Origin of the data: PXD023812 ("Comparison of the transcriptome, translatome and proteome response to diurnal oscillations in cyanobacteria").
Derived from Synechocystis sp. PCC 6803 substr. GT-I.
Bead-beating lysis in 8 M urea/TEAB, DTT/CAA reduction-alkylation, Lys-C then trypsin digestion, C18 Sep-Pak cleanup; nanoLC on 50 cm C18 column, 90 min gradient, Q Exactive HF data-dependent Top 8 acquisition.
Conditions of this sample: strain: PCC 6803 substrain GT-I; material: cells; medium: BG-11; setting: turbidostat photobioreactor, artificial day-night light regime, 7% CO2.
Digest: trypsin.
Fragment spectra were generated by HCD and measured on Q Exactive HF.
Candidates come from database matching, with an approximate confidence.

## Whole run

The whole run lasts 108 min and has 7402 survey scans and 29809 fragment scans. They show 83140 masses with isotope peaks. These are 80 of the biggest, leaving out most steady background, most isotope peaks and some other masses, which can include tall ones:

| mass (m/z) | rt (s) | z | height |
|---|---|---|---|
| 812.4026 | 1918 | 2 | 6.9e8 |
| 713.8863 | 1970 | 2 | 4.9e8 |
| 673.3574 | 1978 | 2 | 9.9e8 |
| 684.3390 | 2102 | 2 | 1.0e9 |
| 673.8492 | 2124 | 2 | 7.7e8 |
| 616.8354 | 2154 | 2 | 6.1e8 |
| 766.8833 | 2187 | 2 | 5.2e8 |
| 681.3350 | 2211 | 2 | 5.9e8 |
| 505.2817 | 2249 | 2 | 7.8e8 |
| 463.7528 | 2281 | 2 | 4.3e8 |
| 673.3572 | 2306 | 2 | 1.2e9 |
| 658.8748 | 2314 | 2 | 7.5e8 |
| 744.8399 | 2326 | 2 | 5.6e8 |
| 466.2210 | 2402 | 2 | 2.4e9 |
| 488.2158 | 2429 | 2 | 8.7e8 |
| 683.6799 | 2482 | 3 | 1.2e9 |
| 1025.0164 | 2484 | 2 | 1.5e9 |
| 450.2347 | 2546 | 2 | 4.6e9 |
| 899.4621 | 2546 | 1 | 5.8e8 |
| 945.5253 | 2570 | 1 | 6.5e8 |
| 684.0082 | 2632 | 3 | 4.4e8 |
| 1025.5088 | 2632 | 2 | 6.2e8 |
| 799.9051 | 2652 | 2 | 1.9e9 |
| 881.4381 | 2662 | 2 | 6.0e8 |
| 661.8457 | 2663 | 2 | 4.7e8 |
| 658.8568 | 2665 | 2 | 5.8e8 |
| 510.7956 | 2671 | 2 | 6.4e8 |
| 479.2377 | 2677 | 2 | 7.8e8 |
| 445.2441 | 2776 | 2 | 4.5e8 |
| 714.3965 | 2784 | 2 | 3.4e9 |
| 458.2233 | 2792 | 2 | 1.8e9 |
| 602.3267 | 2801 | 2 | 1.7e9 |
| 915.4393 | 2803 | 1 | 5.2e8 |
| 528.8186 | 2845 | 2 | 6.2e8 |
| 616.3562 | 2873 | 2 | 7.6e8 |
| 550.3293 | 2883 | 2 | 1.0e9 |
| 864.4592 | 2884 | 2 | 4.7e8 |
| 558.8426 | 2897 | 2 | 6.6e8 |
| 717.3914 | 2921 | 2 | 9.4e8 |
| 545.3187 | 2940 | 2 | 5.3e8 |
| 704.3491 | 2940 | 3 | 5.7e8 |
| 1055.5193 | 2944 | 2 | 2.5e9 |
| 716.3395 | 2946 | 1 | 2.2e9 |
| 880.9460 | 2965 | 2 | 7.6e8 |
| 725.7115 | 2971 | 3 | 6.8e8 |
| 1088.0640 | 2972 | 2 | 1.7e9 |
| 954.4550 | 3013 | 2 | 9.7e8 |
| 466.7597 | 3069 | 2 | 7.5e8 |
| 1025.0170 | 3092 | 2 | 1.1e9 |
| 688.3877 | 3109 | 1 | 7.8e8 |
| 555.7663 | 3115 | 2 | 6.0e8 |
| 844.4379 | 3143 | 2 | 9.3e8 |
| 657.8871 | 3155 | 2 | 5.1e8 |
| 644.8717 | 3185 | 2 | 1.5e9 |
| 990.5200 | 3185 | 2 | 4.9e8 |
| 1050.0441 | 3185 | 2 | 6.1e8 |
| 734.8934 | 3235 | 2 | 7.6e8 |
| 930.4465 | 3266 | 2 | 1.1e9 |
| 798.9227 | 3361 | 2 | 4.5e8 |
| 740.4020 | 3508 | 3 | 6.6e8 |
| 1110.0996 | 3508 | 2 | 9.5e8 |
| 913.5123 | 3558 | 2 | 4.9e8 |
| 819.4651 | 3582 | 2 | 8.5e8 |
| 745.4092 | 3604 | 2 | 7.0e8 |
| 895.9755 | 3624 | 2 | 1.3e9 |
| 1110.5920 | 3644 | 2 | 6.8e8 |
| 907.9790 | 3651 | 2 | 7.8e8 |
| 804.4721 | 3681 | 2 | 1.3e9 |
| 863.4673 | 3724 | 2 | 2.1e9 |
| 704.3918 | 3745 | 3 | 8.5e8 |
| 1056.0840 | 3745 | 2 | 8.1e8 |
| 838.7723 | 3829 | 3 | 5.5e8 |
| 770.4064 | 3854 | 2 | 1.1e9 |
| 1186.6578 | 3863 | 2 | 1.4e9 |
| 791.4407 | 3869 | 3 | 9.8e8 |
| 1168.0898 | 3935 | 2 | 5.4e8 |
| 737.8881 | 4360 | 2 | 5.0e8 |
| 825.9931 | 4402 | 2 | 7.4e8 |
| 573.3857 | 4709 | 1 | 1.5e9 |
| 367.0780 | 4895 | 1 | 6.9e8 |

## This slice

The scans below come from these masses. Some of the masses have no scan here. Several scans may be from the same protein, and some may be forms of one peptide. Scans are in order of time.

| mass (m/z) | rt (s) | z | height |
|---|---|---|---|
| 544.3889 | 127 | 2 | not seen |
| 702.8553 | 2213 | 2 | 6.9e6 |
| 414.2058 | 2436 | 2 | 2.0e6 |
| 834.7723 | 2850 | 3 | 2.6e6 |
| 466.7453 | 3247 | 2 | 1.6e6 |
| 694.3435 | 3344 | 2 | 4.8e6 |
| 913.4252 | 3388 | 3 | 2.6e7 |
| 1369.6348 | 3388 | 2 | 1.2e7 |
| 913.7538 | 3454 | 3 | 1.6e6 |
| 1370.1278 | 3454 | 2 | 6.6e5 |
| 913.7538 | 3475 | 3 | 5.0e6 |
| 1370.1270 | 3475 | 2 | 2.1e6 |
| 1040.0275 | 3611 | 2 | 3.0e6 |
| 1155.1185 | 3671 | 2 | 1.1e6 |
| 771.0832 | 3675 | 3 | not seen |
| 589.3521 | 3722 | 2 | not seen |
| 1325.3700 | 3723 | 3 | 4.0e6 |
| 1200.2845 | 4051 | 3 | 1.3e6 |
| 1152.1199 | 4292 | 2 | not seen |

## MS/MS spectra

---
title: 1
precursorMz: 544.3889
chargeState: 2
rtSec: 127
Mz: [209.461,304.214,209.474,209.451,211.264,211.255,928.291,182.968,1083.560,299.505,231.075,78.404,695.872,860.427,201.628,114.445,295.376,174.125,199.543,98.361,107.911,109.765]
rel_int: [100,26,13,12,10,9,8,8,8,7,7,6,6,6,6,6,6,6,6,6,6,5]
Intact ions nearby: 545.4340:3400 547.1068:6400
Annotation: none
Assignment: no reliable match

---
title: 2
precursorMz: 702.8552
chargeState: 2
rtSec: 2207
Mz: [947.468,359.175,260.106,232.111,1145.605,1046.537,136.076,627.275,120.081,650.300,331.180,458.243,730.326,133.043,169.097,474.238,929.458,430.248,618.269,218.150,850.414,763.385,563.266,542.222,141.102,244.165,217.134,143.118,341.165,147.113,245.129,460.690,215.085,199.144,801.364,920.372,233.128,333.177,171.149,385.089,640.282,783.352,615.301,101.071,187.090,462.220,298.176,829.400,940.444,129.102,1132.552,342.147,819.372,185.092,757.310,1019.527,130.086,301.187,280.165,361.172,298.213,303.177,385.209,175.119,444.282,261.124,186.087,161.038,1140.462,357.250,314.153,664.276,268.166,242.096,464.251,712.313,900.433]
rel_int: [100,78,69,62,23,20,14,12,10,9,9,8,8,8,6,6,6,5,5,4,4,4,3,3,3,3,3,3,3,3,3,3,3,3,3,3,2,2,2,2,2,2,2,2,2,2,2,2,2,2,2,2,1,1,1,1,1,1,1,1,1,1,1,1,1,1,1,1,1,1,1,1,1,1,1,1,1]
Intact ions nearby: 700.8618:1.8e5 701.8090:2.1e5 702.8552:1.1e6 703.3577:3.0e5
Annotation:
947.468  y9+
359.175  b3+
260.106  b2+
232.111  a2+
1145.605  y11+
1046.537  y10+
650.300  y6+
331.180  a3+
458.243  b4+
133.043  a1+
474.238  y9++
929.458  y9-H2O+
430.248  a4+
218.150  y2+
850.414  y8+
763.385  y7+
563.266  y5+
341.165  b3-H2O+
147.113  y1+
199.144  internal VV
333.177  y3+
171.149  internal VV-CO
615.301  internal PSISTE
462.220  y4+
298.176  internal PSI
129.102  y1-H2O+
185.092  internal PS
130.086  y1-NH3+
280.165  internal PSI-H2O
298.213  internal VVV
385.209  internal PSIS
242.096  b2-H2O+
Assignment: C(cam)VVVPSISTEDAK
Match probability: 99%

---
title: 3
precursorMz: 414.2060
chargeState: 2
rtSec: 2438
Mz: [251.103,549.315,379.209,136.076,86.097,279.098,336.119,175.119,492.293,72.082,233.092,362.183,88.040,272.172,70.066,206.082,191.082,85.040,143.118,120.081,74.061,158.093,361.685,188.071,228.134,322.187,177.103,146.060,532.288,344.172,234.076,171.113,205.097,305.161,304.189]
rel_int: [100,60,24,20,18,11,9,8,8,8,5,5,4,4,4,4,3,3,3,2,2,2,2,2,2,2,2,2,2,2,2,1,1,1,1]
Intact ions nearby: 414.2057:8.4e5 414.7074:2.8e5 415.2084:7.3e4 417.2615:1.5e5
Annotation:
251.103  a2+
549.315  y5+
379.209  y3+
136.076  Imm-Y
86.097  Imm-L/I
279.098  b2+
336.119  b3+
175.119  y1+
492.293  y4+
362.183  y3-NH3+
88.040  a1+
143.118  internal GL-CO
120.081  Imm-F
158.093  y1-NH3+
228.134  internal GLG
322.187  y2+
177.103  internal GF-CO
532.288  y5-NH3+
171.113  internal GL
205.097  internal GF
305.161  y2-NH3+
Assignment: DYGLGFR
Match probability: 99%

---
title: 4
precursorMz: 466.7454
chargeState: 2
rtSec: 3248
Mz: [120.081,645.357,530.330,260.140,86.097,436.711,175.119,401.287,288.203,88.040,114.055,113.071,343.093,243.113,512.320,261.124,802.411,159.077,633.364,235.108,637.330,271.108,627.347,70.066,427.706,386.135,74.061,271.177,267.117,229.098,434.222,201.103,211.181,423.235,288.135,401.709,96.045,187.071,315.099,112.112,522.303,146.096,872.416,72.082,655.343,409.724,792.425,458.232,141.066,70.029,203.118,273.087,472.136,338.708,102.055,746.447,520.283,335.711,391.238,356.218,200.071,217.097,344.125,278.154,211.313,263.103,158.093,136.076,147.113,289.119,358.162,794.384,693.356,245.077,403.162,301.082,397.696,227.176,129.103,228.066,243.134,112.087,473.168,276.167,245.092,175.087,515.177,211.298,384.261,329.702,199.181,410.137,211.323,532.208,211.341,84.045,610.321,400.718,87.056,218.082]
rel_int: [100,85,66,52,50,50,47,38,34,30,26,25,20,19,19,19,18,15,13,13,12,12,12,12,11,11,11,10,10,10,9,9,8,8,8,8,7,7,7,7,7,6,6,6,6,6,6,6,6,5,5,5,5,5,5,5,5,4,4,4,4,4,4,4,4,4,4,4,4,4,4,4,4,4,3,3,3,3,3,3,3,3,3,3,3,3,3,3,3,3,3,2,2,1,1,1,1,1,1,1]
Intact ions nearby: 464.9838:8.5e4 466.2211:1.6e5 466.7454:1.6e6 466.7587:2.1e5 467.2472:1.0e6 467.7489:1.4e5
Annotation:
120.081  Imm-F
645.357  y5+
530.330  y4+
260.140  a2+
86.097  Imm-L/I
175.119  y1+
401.287  y3+
288.203  y2+
88.040  Imm-D
113.071  a1+
512.320  y4-H2O+
235.108  internal FD-CO
271.108  b2-NH3+
627.347  y5-H2O+
386.135  b3-NH3+
271.177  y2-NH3+
288.135  b2+
792.425  y6+
458.232  precursor-NH3++
141.066  b1+
102.055  Imm-E
356.218  internal EIL
263.103  internal FD
158.093  y1-NH3+
358.162  internal DEI
245.077  internal DE
403.162  b3+
227.176  internal IL
243.134  internal EI
112.087  Imm-R-NH3
515.177  b4-NH3+
384.261  y3-NH3+
199.181  internal IL-CO
532.208  b4+
84.045  Imm-E-H2O
87.056  Imm-N
Assignment: (+26)-NFDEILR
Match probability: 80%

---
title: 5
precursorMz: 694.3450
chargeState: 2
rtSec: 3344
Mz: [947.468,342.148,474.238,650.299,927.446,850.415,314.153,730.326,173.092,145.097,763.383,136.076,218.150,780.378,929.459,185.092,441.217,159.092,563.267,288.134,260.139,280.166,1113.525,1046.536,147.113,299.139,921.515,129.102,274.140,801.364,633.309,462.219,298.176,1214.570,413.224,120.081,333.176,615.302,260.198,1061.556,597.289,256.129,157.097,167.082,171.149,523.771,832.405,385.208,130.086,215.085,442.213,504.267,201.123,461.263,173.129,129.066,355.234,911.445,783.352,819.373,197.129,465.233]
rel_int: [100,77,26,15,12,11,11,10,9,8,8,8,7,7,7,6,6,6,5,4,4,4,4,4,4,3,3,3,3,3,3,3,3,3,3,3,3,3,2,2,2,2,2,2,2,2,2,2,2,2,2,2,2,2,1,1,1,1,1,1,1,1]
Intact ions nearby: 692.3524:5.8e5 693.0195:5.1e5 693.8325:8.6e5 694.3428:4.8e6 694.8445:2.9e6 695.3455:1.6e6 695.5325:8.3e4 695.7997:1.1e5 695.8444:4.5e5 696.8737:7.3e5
Against scan 2, the neutral mass is about 17.02 Da lighter. The peaks in common include that scan's y4+, y5+, y6+, y7+, y8+, y9+, y9++ and y10+. Shifted by that mass: that scan's b3+ to 342.148, b4+ to 441.217.
Annotation:
947.468  y9+
342.148  b3+
474.238  y9++
650.299  y6+
850.415  y8+
314.153  a3+
763.383  y7+
218.150  y2+
929.459  y9-H2O+
185.092  internal PS
441.217  b4+
563.267  y5+
280.166  internal PSI-H2O
1046.536  y10+
147.113  y1+
129.102  y1-H2O+
462.219  y4+
298.176  internal PSI
413.224  a4+
333.176  y3+
615.302  internal PSISTE
157.097  internal PS-CO
167.082  internal PS-H2O
523.771  y10++
832.405  y8-H2O+
385.208  internal PSIS
130.086  y1-NH3+
215.085  a2+
201.123  y2-NH3+
197.129  internal VP
465.233  y9-H2O++
Assignment: C(pyrocam)VVVPSISTEDAK
Match probability: 70%

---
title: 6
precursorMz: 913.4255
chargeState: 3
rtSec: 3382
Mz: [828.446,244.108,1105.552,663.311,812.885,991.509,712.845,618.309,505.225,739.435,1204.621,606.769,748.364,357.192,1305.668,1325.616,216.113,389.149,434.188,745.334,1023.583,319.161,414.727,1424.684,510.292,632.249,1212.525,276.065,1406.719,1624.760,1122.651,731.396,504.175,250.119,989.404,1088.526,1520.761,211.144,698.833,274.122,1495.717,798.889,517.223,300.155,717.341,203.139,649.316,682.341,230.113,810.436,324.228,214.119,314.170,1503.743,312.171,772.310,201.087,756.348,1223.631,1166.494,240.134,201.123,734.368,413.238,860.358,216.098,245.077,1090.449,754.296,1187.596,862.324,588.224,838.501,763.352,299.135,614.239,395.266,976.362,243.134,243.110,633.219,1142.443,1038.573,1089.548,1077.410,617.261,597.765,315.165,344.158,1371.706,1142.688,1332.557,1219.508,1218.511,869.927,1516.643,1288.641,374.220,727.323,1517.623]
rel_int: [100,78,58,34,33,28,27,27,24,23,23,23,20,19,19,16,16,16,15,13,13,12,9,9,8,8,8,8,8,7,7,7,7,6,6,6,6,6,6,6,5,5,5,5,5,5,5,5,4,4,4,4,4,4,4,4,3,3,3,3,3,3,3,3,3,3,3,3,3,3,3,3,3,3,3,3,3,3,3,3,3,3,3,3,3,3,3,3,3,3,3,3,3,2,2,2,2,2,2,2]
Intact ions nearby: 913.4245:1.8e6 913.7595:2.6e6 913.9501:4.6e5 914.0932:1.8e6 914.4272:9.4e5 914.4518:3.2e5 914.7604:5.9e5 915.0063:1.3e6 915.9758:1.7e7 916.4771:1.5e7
Annotation:
828.446  y8+
244.108  b2+
1105.552  y10+
991.509  y9+
618.309  y6+
505.225  y5+
1204.621  y11+
357.192  b3+
1305.668  y12+
216.113  a2+
389.149  internal IC(cam)D
434.188  y4+
745.334  b6+
319.161  y3+
414.727  y8++
510.292  internal PILAD
632.249  b5+
276.065  internal C(cam)D
1406.719  y13+
731.396  y7+
504.175  internal C(cam)DID
989.404  b8+
1088.526  y10-NH3+
1520.761  y14+
211.144  internal PI
274.122  internal IC(cam)
517.223  b4+
300.155  internal LAD
717.341  a6+
230.113  internal TQ
810.436  y8-H2O+
324.228  internal PIL
214.119  internal VN
1503.743  y14-NH3+
201.123  internal TV
413.238  internal ILAD
860.358  b7+
216.098  internal NT
245.077  internal DE
1090.449  b9+
1187.596  y11-NH3+
614.239  b5-H2O+
395.266  internal PILA
243.110  internal QN
315.165  internal TVN
344.158  internal TQN
1332.557  b11+
1219.508  b10+ M+1
1218.511  b10+
1516.643  b13-H2O+
1288.641  y12-NH3+
727.323  b6-H2O+
1517.623  b13-NH3+
Assignment: GWIC(cam)DIDETQNTTVNYPILADGDK
Match probability: 99%

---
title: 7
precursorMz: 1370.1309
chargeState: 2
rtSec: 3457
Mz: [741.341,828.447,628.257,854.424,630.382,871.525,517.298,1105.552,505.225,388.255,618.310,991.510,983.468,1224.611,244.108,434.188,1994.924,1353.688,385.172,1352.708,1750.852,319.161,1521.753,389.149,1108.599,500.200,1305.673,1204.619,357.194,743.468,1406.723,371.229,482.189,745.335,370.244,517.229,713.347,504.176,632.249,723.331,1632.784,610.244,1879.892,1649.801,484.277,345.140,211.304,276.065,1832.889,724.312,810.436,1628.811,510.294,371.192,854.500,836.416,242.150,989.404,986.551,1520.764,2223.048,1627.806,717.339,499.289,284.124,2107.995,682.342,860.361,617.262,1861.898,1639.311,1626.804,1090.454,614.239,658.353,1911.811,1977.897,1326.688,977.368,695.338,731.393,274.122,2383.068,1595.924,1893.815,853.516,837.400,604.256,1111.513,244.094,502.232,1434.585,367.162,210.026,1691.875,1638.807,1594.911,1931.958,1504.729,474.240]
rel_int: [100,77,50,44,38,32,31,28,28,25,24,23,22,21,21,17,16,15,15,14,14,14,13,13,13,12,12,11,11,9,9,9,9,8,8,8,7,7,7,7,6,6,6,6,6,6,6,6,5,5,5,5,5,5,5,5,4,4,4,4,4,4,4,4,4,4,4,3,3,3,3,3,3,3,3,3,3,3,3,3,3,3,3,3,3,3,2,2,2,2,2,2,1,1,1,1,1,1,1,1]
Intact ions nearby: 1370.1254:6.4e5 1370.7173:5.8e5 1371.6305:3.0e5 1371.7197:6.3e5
Against scan 6, the neutral mass is about 0.99 Da heavier. Shared peaks include scan 6's y6+, y7+, y8+, y9+, y10+, y11+, y12+ and y13+. Moved by the same mass: that scan's y14+ to 1521.753.
Annotation:
828.447  y8+
1105.552  y10+
505.225  y5+
618.310  y6+
991.510  y9+
244.108  b2+
434.188  y4+
1994.924  y18+
1750.852  y16+
319.161  y3+
1521.753  y14+
389.149  internal IC(cam)D
1305.673  y12+
1204.619  y11+
357.194  b3+
1406.723  y13+
745.335  b6+
504.176  internal C(cam)DID
632.249  b5+
1632.784  y15-NH3+
1879.892  y17+
1649.801  y15+
345.140  internal TQN(deam)
810.436  y8-H2O+
510.294  internal PILAD
989.404  b8+
2223.048  y20+
717.339  a6+
2107.995  y19+
860.361  b7+
1861.898  y17-H2O+
1090.454  b9+
614.239  b5-H2O+
1911.811  b16+
1977.897  y18-NH3+
731.393  y7+
2383.068  y21+
604.256  a5+
244.094  internal ADG
502.232  internal IC(cam)DI
1434.585  b12+
1504.729  y14-NH3+
Assignment: GWIC(cam)DIDETQN(deam)TTVNYPILADGDK
Match probability: 90%
Other possibilities: GWIC(cam)DIDETQ(deam)NTTVNYPILADGDK - 5%

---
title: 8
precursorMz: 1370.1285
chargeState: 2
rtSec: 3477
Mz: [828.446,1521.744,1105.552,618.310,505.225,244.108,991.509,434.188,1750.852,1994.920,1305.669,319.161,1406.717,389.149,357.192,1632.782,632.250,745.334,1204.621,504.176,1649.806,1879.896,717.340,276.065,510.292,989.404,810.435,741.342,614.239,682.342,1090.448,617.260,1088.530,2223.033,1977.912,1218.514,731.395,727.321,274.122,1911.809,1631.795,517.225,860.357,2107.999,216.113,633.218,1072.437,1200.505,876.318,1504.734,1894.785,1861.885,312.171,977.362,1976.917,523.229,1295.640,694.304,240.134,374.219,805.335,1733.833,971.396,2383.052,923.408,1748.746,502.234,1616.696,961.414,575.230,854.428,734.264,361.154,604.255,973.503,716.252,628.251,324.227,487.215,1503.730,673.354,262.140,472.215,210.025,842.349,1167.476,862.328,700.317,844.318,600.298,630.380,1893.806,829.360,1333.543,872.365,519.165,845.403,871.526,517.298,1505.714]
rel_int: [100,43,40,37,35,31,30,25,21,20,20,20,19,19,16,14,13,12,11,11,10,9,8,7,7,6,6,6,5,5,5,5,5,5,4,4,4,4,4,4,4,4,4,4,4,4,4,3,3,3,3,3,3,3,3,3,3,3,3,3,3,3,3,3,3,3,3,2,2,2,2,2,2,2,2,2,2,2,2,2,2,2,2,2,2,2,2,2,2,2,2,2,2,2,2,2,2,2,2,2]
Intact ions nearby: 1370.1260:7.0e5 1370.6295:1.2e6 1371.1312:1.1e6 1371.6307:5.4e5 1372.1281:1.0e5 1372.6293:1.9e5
Same precursor as scan 7 and at about the same time. Shared peaks include that scan's y14+, y15+, y16+, y17+, y18+, y19+, y20+ and y21+.
Annotation:
828.446  y8+
1521.744  y14+
1105.552  y10+
618.310  y6+
505.225  y5+
244.108  b2+
991.509  y9+
434.188  y4+
1750.852  y16+
1994.920  y18+
1305.669  y12+
319.161  y3+
1406.717  y13+
389.149  internal IC(cam)D
357.192  b3+
1632.782  y15-NH3+
632.250  b5+
745.334  b6+
1204.621  y11+
504.176  internal C(cam)DID
1649.806  y15+
1879.896  y17+
717.340  a6+
276.065  internal C(cam)D
510.292  internal PILAD
989.404  b8+
810.435  y8-H2O+
614.239  b5-H2O+
1090.448  b9+
1088.530  y10-NH3+
2223.033  y20+
1977.912  y18-H2O+ M+1
1218.514  b10+
731.395  y7+
727.321  b6-H2O+
274.122  internal IC(cam)
1911.809  b16+
1631.795  y15-H2O+
517.225  b4+
860.357  b7+
2107.999  y19+
216.113  a2+
1072.437  b9-H2O+
1200.505  b10-H2O+
1504.734  y14-H2O+ M+1
1894.785  b16-NH3+
1861.885  y17-H2O+
1976.917  y18-H2O+
1733.833  y16-NH3+
971.396  b8-H2O+
2383.052  y21+
1748.746  b15+
502.234  internal IC(cam)DI
1616.696  b14-H2O+
961.414  a8+
575.230  internal WIC(cam)D
604.255  a5+
973.503  y9-H2O+
324.227  internal PIL
487.215  y5-H2O+
1503.730  y14-H2O+
262.140  y2+
842.349  b7-H2O+
600.298  y6-H2O+
1893.806  b16-H2O+
1333.543  b11+
Assignment: GWIC(cam)DIDETQN(deam)TTVNYPILADGDK
Match probability: 99%

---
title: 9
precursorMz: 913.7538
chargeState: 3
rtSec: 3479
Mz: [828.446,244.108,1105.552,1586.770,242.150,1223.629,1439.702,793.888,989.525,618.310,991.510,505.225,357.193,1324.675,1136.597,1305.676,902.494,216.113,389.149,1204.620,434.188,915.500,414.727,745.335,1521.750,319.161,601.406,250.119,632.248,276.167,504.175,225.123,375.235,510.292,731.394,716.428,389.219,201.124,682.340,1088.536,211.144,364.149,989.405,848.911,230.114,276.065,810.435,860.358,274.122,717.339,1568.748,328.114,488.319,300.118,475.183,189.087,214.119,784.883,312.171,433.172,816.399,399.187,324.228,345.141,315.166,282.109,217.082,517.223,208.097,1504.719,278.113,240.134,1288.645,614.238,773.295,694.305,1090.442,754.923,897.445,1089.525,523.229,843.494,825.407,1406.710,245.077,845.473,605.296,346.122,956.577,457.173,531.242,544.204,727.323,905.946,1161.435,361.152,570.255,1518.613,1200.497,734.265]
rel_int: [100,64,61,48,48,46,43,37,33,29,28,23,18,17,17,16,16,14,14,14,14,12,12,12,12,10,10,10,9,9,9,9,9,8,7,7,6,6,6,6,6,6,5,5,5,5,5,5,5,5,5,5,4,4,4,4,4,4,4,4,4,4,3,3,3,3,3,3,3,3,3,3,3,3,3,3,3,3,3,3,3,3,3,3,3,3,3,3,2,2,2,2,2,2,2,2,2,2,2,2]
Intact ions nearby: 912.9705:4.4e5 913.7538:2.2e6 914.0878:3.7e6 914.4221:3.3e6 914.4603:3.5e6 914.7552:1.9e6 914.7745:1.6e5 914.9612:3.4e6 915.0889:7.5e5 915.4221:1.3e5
Same neutral mass as scan 8, at another charge and at about the same time. Recurring here: scan 8's y7+, y8+, y9+, y10+, y11+, y12+, y13+ and y14+.
Annotation:
828.446  y8+
244.108  b2+
1105.552  y10+
618.310  y6+
991.510  y9+
505.225  y5+
357.193  b3+
1305.676  y12+
216.113  a2+
389.149  internal IC(cam)D
1204.620  y11+
434.188  y4+
414.727  y8++
745.335  b6+
1521.750  y14+
319.161  y3+
250.119  internal NY-CO
632.248  b5+
504.175  internal C(cam)DID
510.292  internal PILAD
731.394  y7+
201.124  internal TV
1088.536  y10-NH3+
211.144  internal PI
989.405  b8+
230.114  internal TQ
276.065  internal C(cam)D
810.435  y8-H2O+
860.358  b7+
274.122  internal IC(cam)
717.339  a6+
328.114  internal DET-H2O
189.087  internal N(deam)T-CO
214.119  internal VN
816.399  y15-H2O++
324.228  internal PIL
345.141  internal TQN(deam)
315.166  internal TVN
217.082  internal N(deam)T
517.223  b4+
1504.719  y14-NH3+
278.113  internal NY
1288.645  y12-NH3+
614.238  b5-H2O+
1090.442  b9+
825.407  y15++
1406.710  y13+
245.077  internal DE
346.122  internal DET
727.323  b6-H2O+
1518.613  b13-NH3+
1200.497  b10-H2O+
Assignment: GWIC(cam)DIDETQN(deam)TTVNYPILADGDK
Match probability: 98%

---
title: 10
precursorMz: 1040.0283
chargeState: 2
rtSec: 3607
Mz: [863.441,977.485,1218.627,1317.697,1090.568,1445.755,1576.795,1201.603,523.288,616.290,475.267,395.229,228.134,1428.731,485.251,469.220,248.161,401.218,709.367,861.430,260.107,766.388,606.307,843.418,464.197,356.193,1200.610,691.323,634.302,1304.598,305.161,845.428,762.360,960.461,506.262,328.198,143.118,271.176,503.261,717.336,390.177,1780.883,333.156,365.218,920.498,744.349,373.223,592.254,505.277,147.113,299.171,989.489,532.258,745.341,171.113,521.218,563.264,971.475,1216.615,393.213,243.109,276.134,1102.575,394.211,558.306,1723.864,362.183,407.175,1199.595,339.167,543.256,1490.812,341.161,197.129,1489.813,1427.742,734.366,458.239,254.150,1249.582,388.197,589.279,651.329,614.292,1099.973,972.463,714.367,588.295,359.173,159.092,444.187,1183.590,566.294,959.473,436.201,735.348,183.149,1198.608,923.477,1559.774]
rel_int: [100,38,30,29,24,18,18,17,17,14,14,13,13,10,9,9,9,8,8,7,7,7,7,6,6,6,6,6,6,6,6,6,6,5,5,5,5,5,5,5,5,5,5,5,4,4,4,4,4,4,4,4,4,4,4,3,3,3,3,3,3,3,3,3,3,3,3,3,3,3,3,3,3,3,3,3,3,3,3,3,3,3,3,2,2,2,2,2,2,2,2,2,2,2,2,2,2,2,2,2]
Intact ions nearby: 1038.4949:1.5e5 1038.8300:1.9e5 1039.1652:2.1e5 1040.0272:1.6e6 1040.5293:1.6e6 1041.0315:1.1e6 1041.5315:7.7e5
Annotation:
863.441  y7+
977.485  y8+
1218.627  y10+
1317.697  y11+
1090.568  y9+
1445.755  y12+
1576.795  y13+
1201.603  y10-NH3+
523.288  y4+
616.290  b7-H2O+
475.267  a6+
395.229  y3+
228.134  b3+
1428.731  y12-NH3+
485.251  b6-H2O+
469.220  internal PGWQ
248.161  y2+
709.367  y5+
861.430  b9+
260.107  internal MQ
766.388  y6+
606.307  a7+
843.418  b9-H2O+
464.197  internal GFMQ
356.193  b5+
1200.610  y10-H2O+
634.302  b7+
845.428  y7-H2O+
762.360  b8+
960.461  y8-NH3+
506.262  y4-NH3+
328.198  a5+
143.118  a2+
271.176  a4+
503.261  b6+
717.336  internal PGWQFT
1780.883  y15+
333.156  internal GAGF
744.349  b8-H2O+
505.277  y4-H2O+
147.113  y1+
299.171  b4+
989.489  b10+
745.341  b8-NH3+
171.113  b2+
563.264  internal WQFT
971.475  b10-H2O+
1216.615  b12+
276.134  internal QF
1102.575  b11+
1723.864  y14+
407.175  internal FMQ
1199.595  b12-NH3+
341.161  internal PGW
1427.742  y12-H2O+
734.366  a8+
972.463  b10-NH3+
359.173  internal MQV
159.092  Imm-W
959.473  y8-H2O+
1198.608  b12-H2O+
1559.774  y13-NH3+
Assignment: GIGAGFMQVQLNPGWQFTK
Match probability: 99%

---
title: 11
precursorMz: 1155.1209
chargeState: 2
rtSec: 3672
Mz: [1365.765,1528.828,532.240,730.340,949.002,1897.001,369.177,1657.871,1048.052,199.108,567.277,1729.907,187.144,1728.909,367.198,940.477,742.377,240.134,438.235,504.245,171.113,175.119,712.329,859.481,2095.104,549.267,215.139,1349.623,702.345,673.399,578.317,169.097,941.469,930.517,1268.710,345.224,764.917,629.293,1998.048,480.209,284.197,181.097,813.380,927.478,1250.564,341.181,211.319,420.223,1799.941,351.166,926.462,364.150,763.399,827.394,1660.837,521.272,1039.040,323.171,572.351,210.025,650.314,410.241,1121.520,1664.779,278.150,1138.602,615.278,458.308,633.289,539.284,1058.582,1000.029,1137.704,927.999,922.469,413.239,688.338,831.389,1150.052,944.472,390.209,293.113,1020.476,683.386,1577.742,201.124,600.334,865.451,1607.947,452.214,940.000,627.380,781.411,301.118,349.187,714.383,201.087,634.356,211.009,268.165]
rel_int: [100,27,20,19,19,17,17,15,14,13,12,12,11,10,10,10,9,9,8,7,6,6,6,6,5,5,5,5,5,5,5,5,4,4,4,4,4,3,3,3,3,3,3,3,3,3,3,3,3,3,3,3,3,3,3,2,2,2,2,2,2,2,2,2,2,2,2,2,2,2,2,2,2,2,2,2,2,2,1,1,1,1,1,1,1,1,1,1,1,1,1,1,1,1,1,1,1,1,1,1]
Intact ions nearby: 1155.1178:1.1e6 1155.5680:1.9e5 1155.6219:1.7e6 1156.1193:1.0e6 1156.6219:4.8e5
Annotation:
1365.765  y12+
1528.828  y13+
532.240  internal PAAEY
949.002  y17++
1897.001  y17+
369.177  internal PAAE
1657.871  y14+
1048.052  y19++
199.108  internal PT
567.277  internal PTPAAE
1729.907  y15+ M+1
187.144  a2+
1728.909  y15+
367.198  internal PTPA
240.134  internal PAA
438.235  internal PTPAA
171.113  internal LG
175.119  y1+
859.481  y7+
2095.104  y19+
215.139  b2+
673.399  y6+
578.317  y10++
169.097  internal PA
930.517  y8+
1268.710  y11+
345.224  y3+
764.917  y13++
629.293  internal PAAEYP
1998.048  y18+
284.197  a3+
181.097  internal PT-H2O
341.181  internal TPAA
1799.941  y16+
926.462  b9-H2O+
364.150  internal AEY
763.399  b8-H2O+
1039.040  y19-H2O++
572.351  y5+
410.241  internal IPQA
1138.602  y10-NH3+
458.308  y4+
1058.582  y9+
413.239  b4+
944.472  b9+
293.113  internal EY
683.386  y12++
940.000  y17-H2O++
781.411  b8+
201.087  internal AE
634.356  b7-H2O+
Assignment: TIPTPAAEYPIPQAWTNLGIR
Match probability: 99%

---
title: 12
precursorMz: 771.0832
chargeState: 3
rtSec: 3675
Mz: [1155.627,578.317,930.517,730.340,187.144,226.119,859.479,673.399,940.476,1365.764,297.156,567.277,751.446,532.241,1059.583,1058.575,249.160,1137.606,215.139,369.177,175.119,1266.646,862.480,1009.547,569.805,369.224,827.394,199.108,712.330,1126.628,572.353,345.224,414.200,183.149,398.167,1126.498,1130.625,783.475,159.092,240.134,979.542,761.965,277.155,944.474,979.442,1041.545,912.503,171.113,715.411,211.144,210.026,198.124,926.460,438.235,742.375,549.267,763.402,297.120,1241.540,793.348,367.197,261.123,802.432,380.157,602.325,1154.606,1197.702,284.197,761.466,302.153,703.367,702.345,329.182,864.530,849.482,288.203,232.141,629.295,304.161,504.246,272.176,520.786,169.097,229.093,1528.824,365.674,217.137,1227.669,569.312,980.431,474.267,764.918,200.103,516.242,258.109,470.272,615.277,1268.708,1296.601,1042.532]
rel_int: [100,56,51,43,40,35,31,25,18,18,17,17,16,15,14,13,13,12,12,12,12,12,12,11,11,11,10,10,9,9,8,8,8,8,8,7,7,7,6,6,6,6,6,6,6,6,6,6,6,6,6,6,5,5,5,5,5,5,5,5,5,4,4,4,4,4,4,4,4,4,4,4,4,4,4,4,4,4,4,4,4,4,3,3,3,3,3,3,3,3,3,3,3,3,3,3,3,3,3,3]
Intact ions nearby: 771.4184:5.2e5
Annotation:
1155.627  y10+
578.317  y10++
930.517  y8+
187.144  a2+
226.119  internal PQ
859.479  y7+
673.399  y6+
1365.764  y12+
297.156  internal PQA
567.277  internal PTPAAE
532.241  internal PAAEY
1059.583  y9+ M+1
1058.575  y9+
215.139  b2+
369.177  internal PAAE
175.119  y1+
569.805  y10-NH3++
199.108  internal PT
572.353  y5+
345.224  y3+
183.149  internal IP-CO
159.092  Imm-W
240.134  internal PAA
944.474  b9+
912.503  y8-H2O+
171.113  internal LG
211.144  internal IP
198.124  internal PQ-CO
926.460  b9-H2O+
438.235  internal PTPAA
763.402  b8-H2O+
367.197  internal PTPA
261.123  internal YP
1154.606  b11+
284.197  a3+
329.182  internal TNL
288.203  y2+
629.295  internal PAAEYP
520.786  y9-H2O++
169.097  internal PA
1528.824  y13+
569.312  y10-H2O++
764.918  y13++
200.103  internal QA
1268.708  y11+
Assignment: TIPTPAAEYPIPQAWTNLGIR isolated at M+2
Match probability: 99%

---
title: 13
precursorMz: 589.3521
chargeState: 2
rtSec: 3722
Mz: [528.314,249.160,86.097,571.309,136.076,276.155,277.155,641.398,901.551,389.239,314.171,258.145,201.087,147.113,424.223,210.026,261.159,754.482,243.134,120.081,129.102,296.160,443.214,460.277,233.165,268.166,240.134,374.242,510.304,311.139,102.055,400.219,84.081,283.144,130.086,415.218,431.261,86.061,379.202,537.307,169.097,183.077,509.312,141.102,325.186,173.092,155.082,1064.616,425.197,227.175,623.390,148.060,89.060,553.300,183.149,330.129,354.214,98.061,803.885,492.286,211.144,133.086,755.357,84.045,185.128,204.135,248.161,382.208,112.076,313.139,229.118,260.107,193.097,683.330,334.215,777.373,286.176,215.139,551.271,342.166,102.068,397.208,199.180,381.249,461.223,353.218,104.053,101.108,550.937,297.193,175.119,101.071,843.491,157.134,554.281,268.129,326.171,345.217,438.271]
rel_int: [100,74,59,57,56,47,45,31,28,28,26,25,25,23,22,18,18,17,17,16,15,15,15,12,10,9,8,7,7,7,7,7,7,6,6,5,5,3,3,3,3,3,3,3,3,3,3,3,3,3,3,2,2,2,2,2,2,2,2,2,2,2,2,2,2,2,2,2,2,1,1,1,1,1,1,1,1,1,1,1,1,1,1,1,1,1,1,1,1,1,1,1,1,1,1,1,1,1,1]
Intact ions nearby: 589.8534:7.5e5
Annotation:
528.314  y6+
249.160  a2+
86.097  Imm-L/I
136.076  Imm-Y
277.155  b2+
641.398  y7+
901.551  y9+
147.113  y1+
424.223  b3+
261.159  y3+
754.482  y8+
120.081  Imm-F
129.102  y1-H2O+
268.166  internal LPG
374.242  y4+
311.139  internal YF
84.081  Imm-K-NH3
283.144  internal YF-CO
130.086  y1-NH3+
431.261  y5+
537.307  b4+
509.312  a4+
325.186  internal PGLG
155.082  internal PG
1064.616  y10+
227.175  internal LL
183.149  internal LP-CO
211.144  internal LP
204.135  y2+
382.208  internal PGLGG
199.180  internal LL-CO
381.249  internal LLPG
101.108  Imm-K
Assignment: LYFLLPGLGGK
Match probability: 99%

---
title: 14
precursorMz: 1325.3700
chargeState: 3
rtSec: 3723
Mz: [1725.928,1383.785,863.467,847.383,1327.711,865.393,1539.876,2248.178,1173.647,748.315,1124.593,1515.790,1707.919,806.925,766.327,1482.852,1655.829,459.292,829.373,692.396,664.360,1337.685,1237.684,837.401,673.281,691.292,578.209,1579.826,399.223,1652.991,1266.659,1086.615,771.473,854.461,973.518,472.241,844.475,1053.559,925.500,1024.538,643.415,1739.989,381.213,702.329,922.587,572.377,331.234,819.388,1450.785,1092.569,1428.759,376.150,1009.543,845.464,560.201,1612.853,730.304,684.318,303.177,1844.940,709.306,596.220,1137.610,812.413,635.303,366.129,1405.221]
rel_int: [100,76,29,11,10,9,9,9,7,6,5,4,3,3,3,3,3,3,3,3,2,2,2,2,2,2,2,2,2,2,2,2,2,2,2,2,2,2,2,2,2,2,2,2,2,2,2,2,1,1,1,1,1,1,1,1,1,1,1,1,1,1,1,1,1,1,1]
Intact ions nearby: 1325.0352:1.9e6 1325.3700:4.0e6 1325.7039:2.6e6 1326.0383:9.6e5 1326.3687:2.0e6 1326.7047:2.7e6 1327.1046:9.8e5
Annotation: none
Assignment: unassigned

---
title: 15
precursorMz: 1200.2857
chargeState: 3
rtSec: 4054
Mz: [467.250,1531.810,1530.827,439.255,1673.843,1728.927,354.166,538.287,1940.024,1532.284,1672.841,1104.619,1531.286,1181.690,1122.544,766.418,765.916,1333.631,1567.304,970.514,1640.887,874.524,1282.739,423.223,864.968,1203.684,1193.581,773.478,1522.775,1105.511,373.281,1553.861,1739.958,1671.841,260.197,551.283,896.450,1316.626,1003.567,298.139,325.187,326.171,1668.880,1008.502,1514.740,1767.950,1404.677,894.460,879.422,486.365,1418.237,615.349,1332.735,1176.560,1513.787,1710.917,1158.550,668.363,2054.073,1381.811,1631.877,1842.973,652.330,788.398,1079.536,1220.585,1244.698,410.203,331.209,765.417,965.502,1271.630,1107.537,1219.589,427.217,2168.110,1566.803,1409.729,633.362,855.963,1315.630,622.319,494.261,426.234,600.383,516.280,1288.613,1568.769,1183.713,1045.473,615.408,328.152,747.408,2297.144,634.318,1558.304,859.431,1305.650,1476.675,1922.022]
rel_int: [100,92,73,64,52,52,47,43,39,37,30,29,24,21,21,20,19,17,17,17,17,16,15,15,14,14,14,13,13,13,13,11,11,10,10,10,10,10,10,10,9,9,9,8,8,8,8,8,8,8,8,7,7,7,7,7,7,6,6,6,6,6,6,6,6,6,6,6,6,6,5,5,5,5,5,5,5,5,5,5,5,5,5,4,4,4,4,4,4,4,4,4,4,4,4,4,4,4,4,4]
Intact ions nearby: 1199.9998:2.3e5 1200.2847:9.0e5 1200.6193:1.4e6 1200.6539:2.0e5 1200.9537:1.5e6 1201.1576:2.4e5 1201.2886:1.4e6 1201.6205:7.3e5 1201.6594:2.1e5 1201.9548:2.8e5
Annotation:
467.250  b4+
1530.827  y14+
439.255  a4+
1728.927  y16+
354.166  b3+
538.287  b5+
1940.024  y18+
1104.619  y10+
1531.286  y28++
766.418  y14++ M+1
765.916  y14++
1567.304  y29++ M+1
970.514  y18++
874.524  y8+
423.223  internal PEPV
864.968  y16++
1203.684  y11+
773.478  y7+
1522.775  y28-NH3++
373.281  y3+
260.197  y2+
551.283  internal PEPVQ
1003.567  y9+
298.139  internal APE
325.187  internal PVQ
326.171  a3+
486.365  y4+
1418.237  y26++
1332.735  y12+
1513.787  y14-NH3+
1710.917  y16-H2O+
668.363  internal PVQTLE
2054.073  y19+
1631.877  y15+
1842.973  y17+
652.330  internal PEPVQT
410.203  internal PNPT
427.217  internal PTEV
2168.110  y20+
1566.803  y29++
1409.729  y26-NH3++
855.963  y16-H2O++
426.234  internal PVQT
615.408  y5+
328.152  internal PTE
2297.144  y21+
1922.022  y18-H2O+
Assignment: (pyro)-QELIAPEPVQTLENNPNPTPTEVTETGTEIIIK
Match probability: 99%

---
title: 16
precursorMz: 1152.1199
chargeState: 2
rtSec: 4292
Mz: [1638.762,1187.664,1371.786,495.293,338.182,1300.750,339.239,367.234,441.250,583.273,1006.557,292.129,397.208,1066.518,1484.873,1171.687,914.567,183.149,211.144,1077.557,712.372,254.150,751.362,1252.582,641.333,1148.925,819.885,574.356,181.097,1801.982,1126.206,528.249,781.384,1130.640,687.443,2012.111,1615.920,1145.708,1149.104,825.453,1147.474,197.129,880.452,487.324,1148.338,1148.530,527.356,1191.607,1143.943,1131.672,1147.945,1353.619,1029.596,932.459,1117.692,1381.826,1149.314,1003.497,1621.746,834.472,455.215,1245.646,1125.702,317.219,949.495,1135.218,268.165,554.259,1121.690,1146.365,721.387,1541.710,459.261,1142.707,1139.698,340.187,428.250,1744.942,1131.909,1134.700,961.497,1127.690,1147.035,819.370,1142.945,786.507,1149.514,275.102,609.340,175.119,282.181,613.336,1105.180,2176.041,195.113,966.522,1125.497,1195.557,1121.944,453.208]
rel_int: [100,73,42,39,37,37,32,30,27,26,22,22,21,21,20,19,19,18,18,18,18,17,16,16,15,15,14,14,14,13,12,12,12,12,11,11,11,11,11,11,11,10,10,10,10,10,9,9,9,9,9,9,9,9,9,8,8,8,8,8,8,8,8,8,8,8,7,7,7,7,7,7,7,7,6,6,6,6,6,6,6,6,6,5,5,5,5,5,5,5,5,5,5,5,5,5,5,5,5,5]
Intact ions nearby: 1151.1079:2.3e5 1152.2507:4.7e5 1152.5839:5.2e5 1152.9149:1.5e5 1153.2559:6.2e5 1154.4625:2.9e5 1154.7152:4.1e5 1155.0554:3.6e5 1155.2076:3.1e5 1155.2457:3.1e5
Annotation:
1187.664  y13+
1371.786  y15+
1300.750  y14+
1006.557  y21++
292.129  b2+
397.208  internal PLGE
1484.873  y16+
914.567  y10+
641.333  internal PLGEML
574.356  y6+
1801.982  y19+
528.249  internal PLGEM
1130.640  y12+
687.443  y7+
2012.111  y21+
1615.920  y17+
487.324  y5+
1029.596  y11+
932.459  b8+
1003.497  b9+
317.219  y3+
268.165  internal PLG
1744.942  y18+
819.370  b7+
786.507  y8+
275.102  b2-NH3+
Assignment: YQPLGEMLALGTDGAVLSGLGIK
Match probability: 99%

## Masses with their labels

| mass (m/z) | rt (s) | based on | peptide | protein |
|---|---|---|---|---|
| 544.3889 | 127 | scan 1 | no label | - |
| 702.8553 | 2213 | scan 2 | C(cam)VVVPSISTEDAK | Rehydrin (P73348) |
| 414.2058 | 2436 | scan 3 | DYGLGFR | ndbB |
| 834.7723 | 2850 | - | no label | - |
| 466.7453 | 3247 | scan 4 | (+26)-NFDEILR (uncertain) | Rehydrin (P73348), if the peptide is right |
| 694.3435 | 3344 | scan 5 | C(pyrocam)VVVPSISTEDAK (uncertain) | Rehydrin (P73348), if the peptide is right |
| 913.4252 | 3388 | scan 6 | GWIC(cam)DIDETQNTTVNYPILADGDK | Rehydrin (P73348) |
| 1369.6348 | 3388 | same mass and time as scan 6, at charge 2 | GWIC(cam)DIDETQNTTVNYPILADGDK | Rehydrin (P73348) |
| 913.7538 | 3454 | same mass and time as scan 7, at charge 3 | GWIC(cam)DIDETQN(deam)TTVNYPILADGDK (site uncertain) | Rehydrin (P73348) |
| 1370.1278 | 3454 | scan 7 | GWIC(cam)DIDETQN(deam)TTVNYPILADGDK (site uncertain) | Rehydrin (P73348) |
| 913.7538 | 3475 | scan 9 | GWIC(cam)DIDETQN(deam)TTVNYPILADGDK | Rehydrin (P73348) |
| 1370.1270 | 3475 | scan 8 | GWIC(cam)DIDETQN(deam)TTVNYPILADGDK | Rehydrin (P73348) |
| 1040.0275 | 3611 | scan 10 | GIGAGFMQVQLNPGWQFTK | Sll0319 protein (P74789) |
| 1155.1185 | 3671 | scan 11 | TIPTPAAEYPIPQAWTNLGIR | ackA |
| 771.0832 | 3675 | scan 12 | TIPTPAAEYPIPQAWTNLGIR isolated at M+2 | ackA |
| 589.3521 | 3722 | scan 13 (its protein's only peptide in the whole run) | LYFLLPGLGGK | Sll0071 protein (Q55134) (rests on one peptide) |
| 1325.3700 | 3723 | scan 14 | no label | - |
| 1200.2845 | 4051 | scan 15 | (pyro)-QELIAPEPVQTLENNPNPTPTEVTETGTEIIIK | Sll0319 protein (P74789) |
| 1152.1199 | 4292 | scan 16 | YQPLGEMLALGTDGAVLSGLGIK | ndbB |

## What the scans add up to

- Scans 2, 6, 7, 8 and 9: 2 peptides of Rehydrin (slr1198, P73348). These scans cover residues 79-102 and 177-189 of its 211 residues. Scans 4 and 5 may belong here too.
- Scans 3 and 16: 2 peptides of Demethylphylloquinone reductase NdbB (ndbB, P73735). These scans cover residues 130-136 and 337-359 of its 404 residues.
- Scans 10 and 15: 2 peptides of Sll0319 protein (sll0319, P74789). These scans cover residues 146-164 and 203-235 of its 297 residues.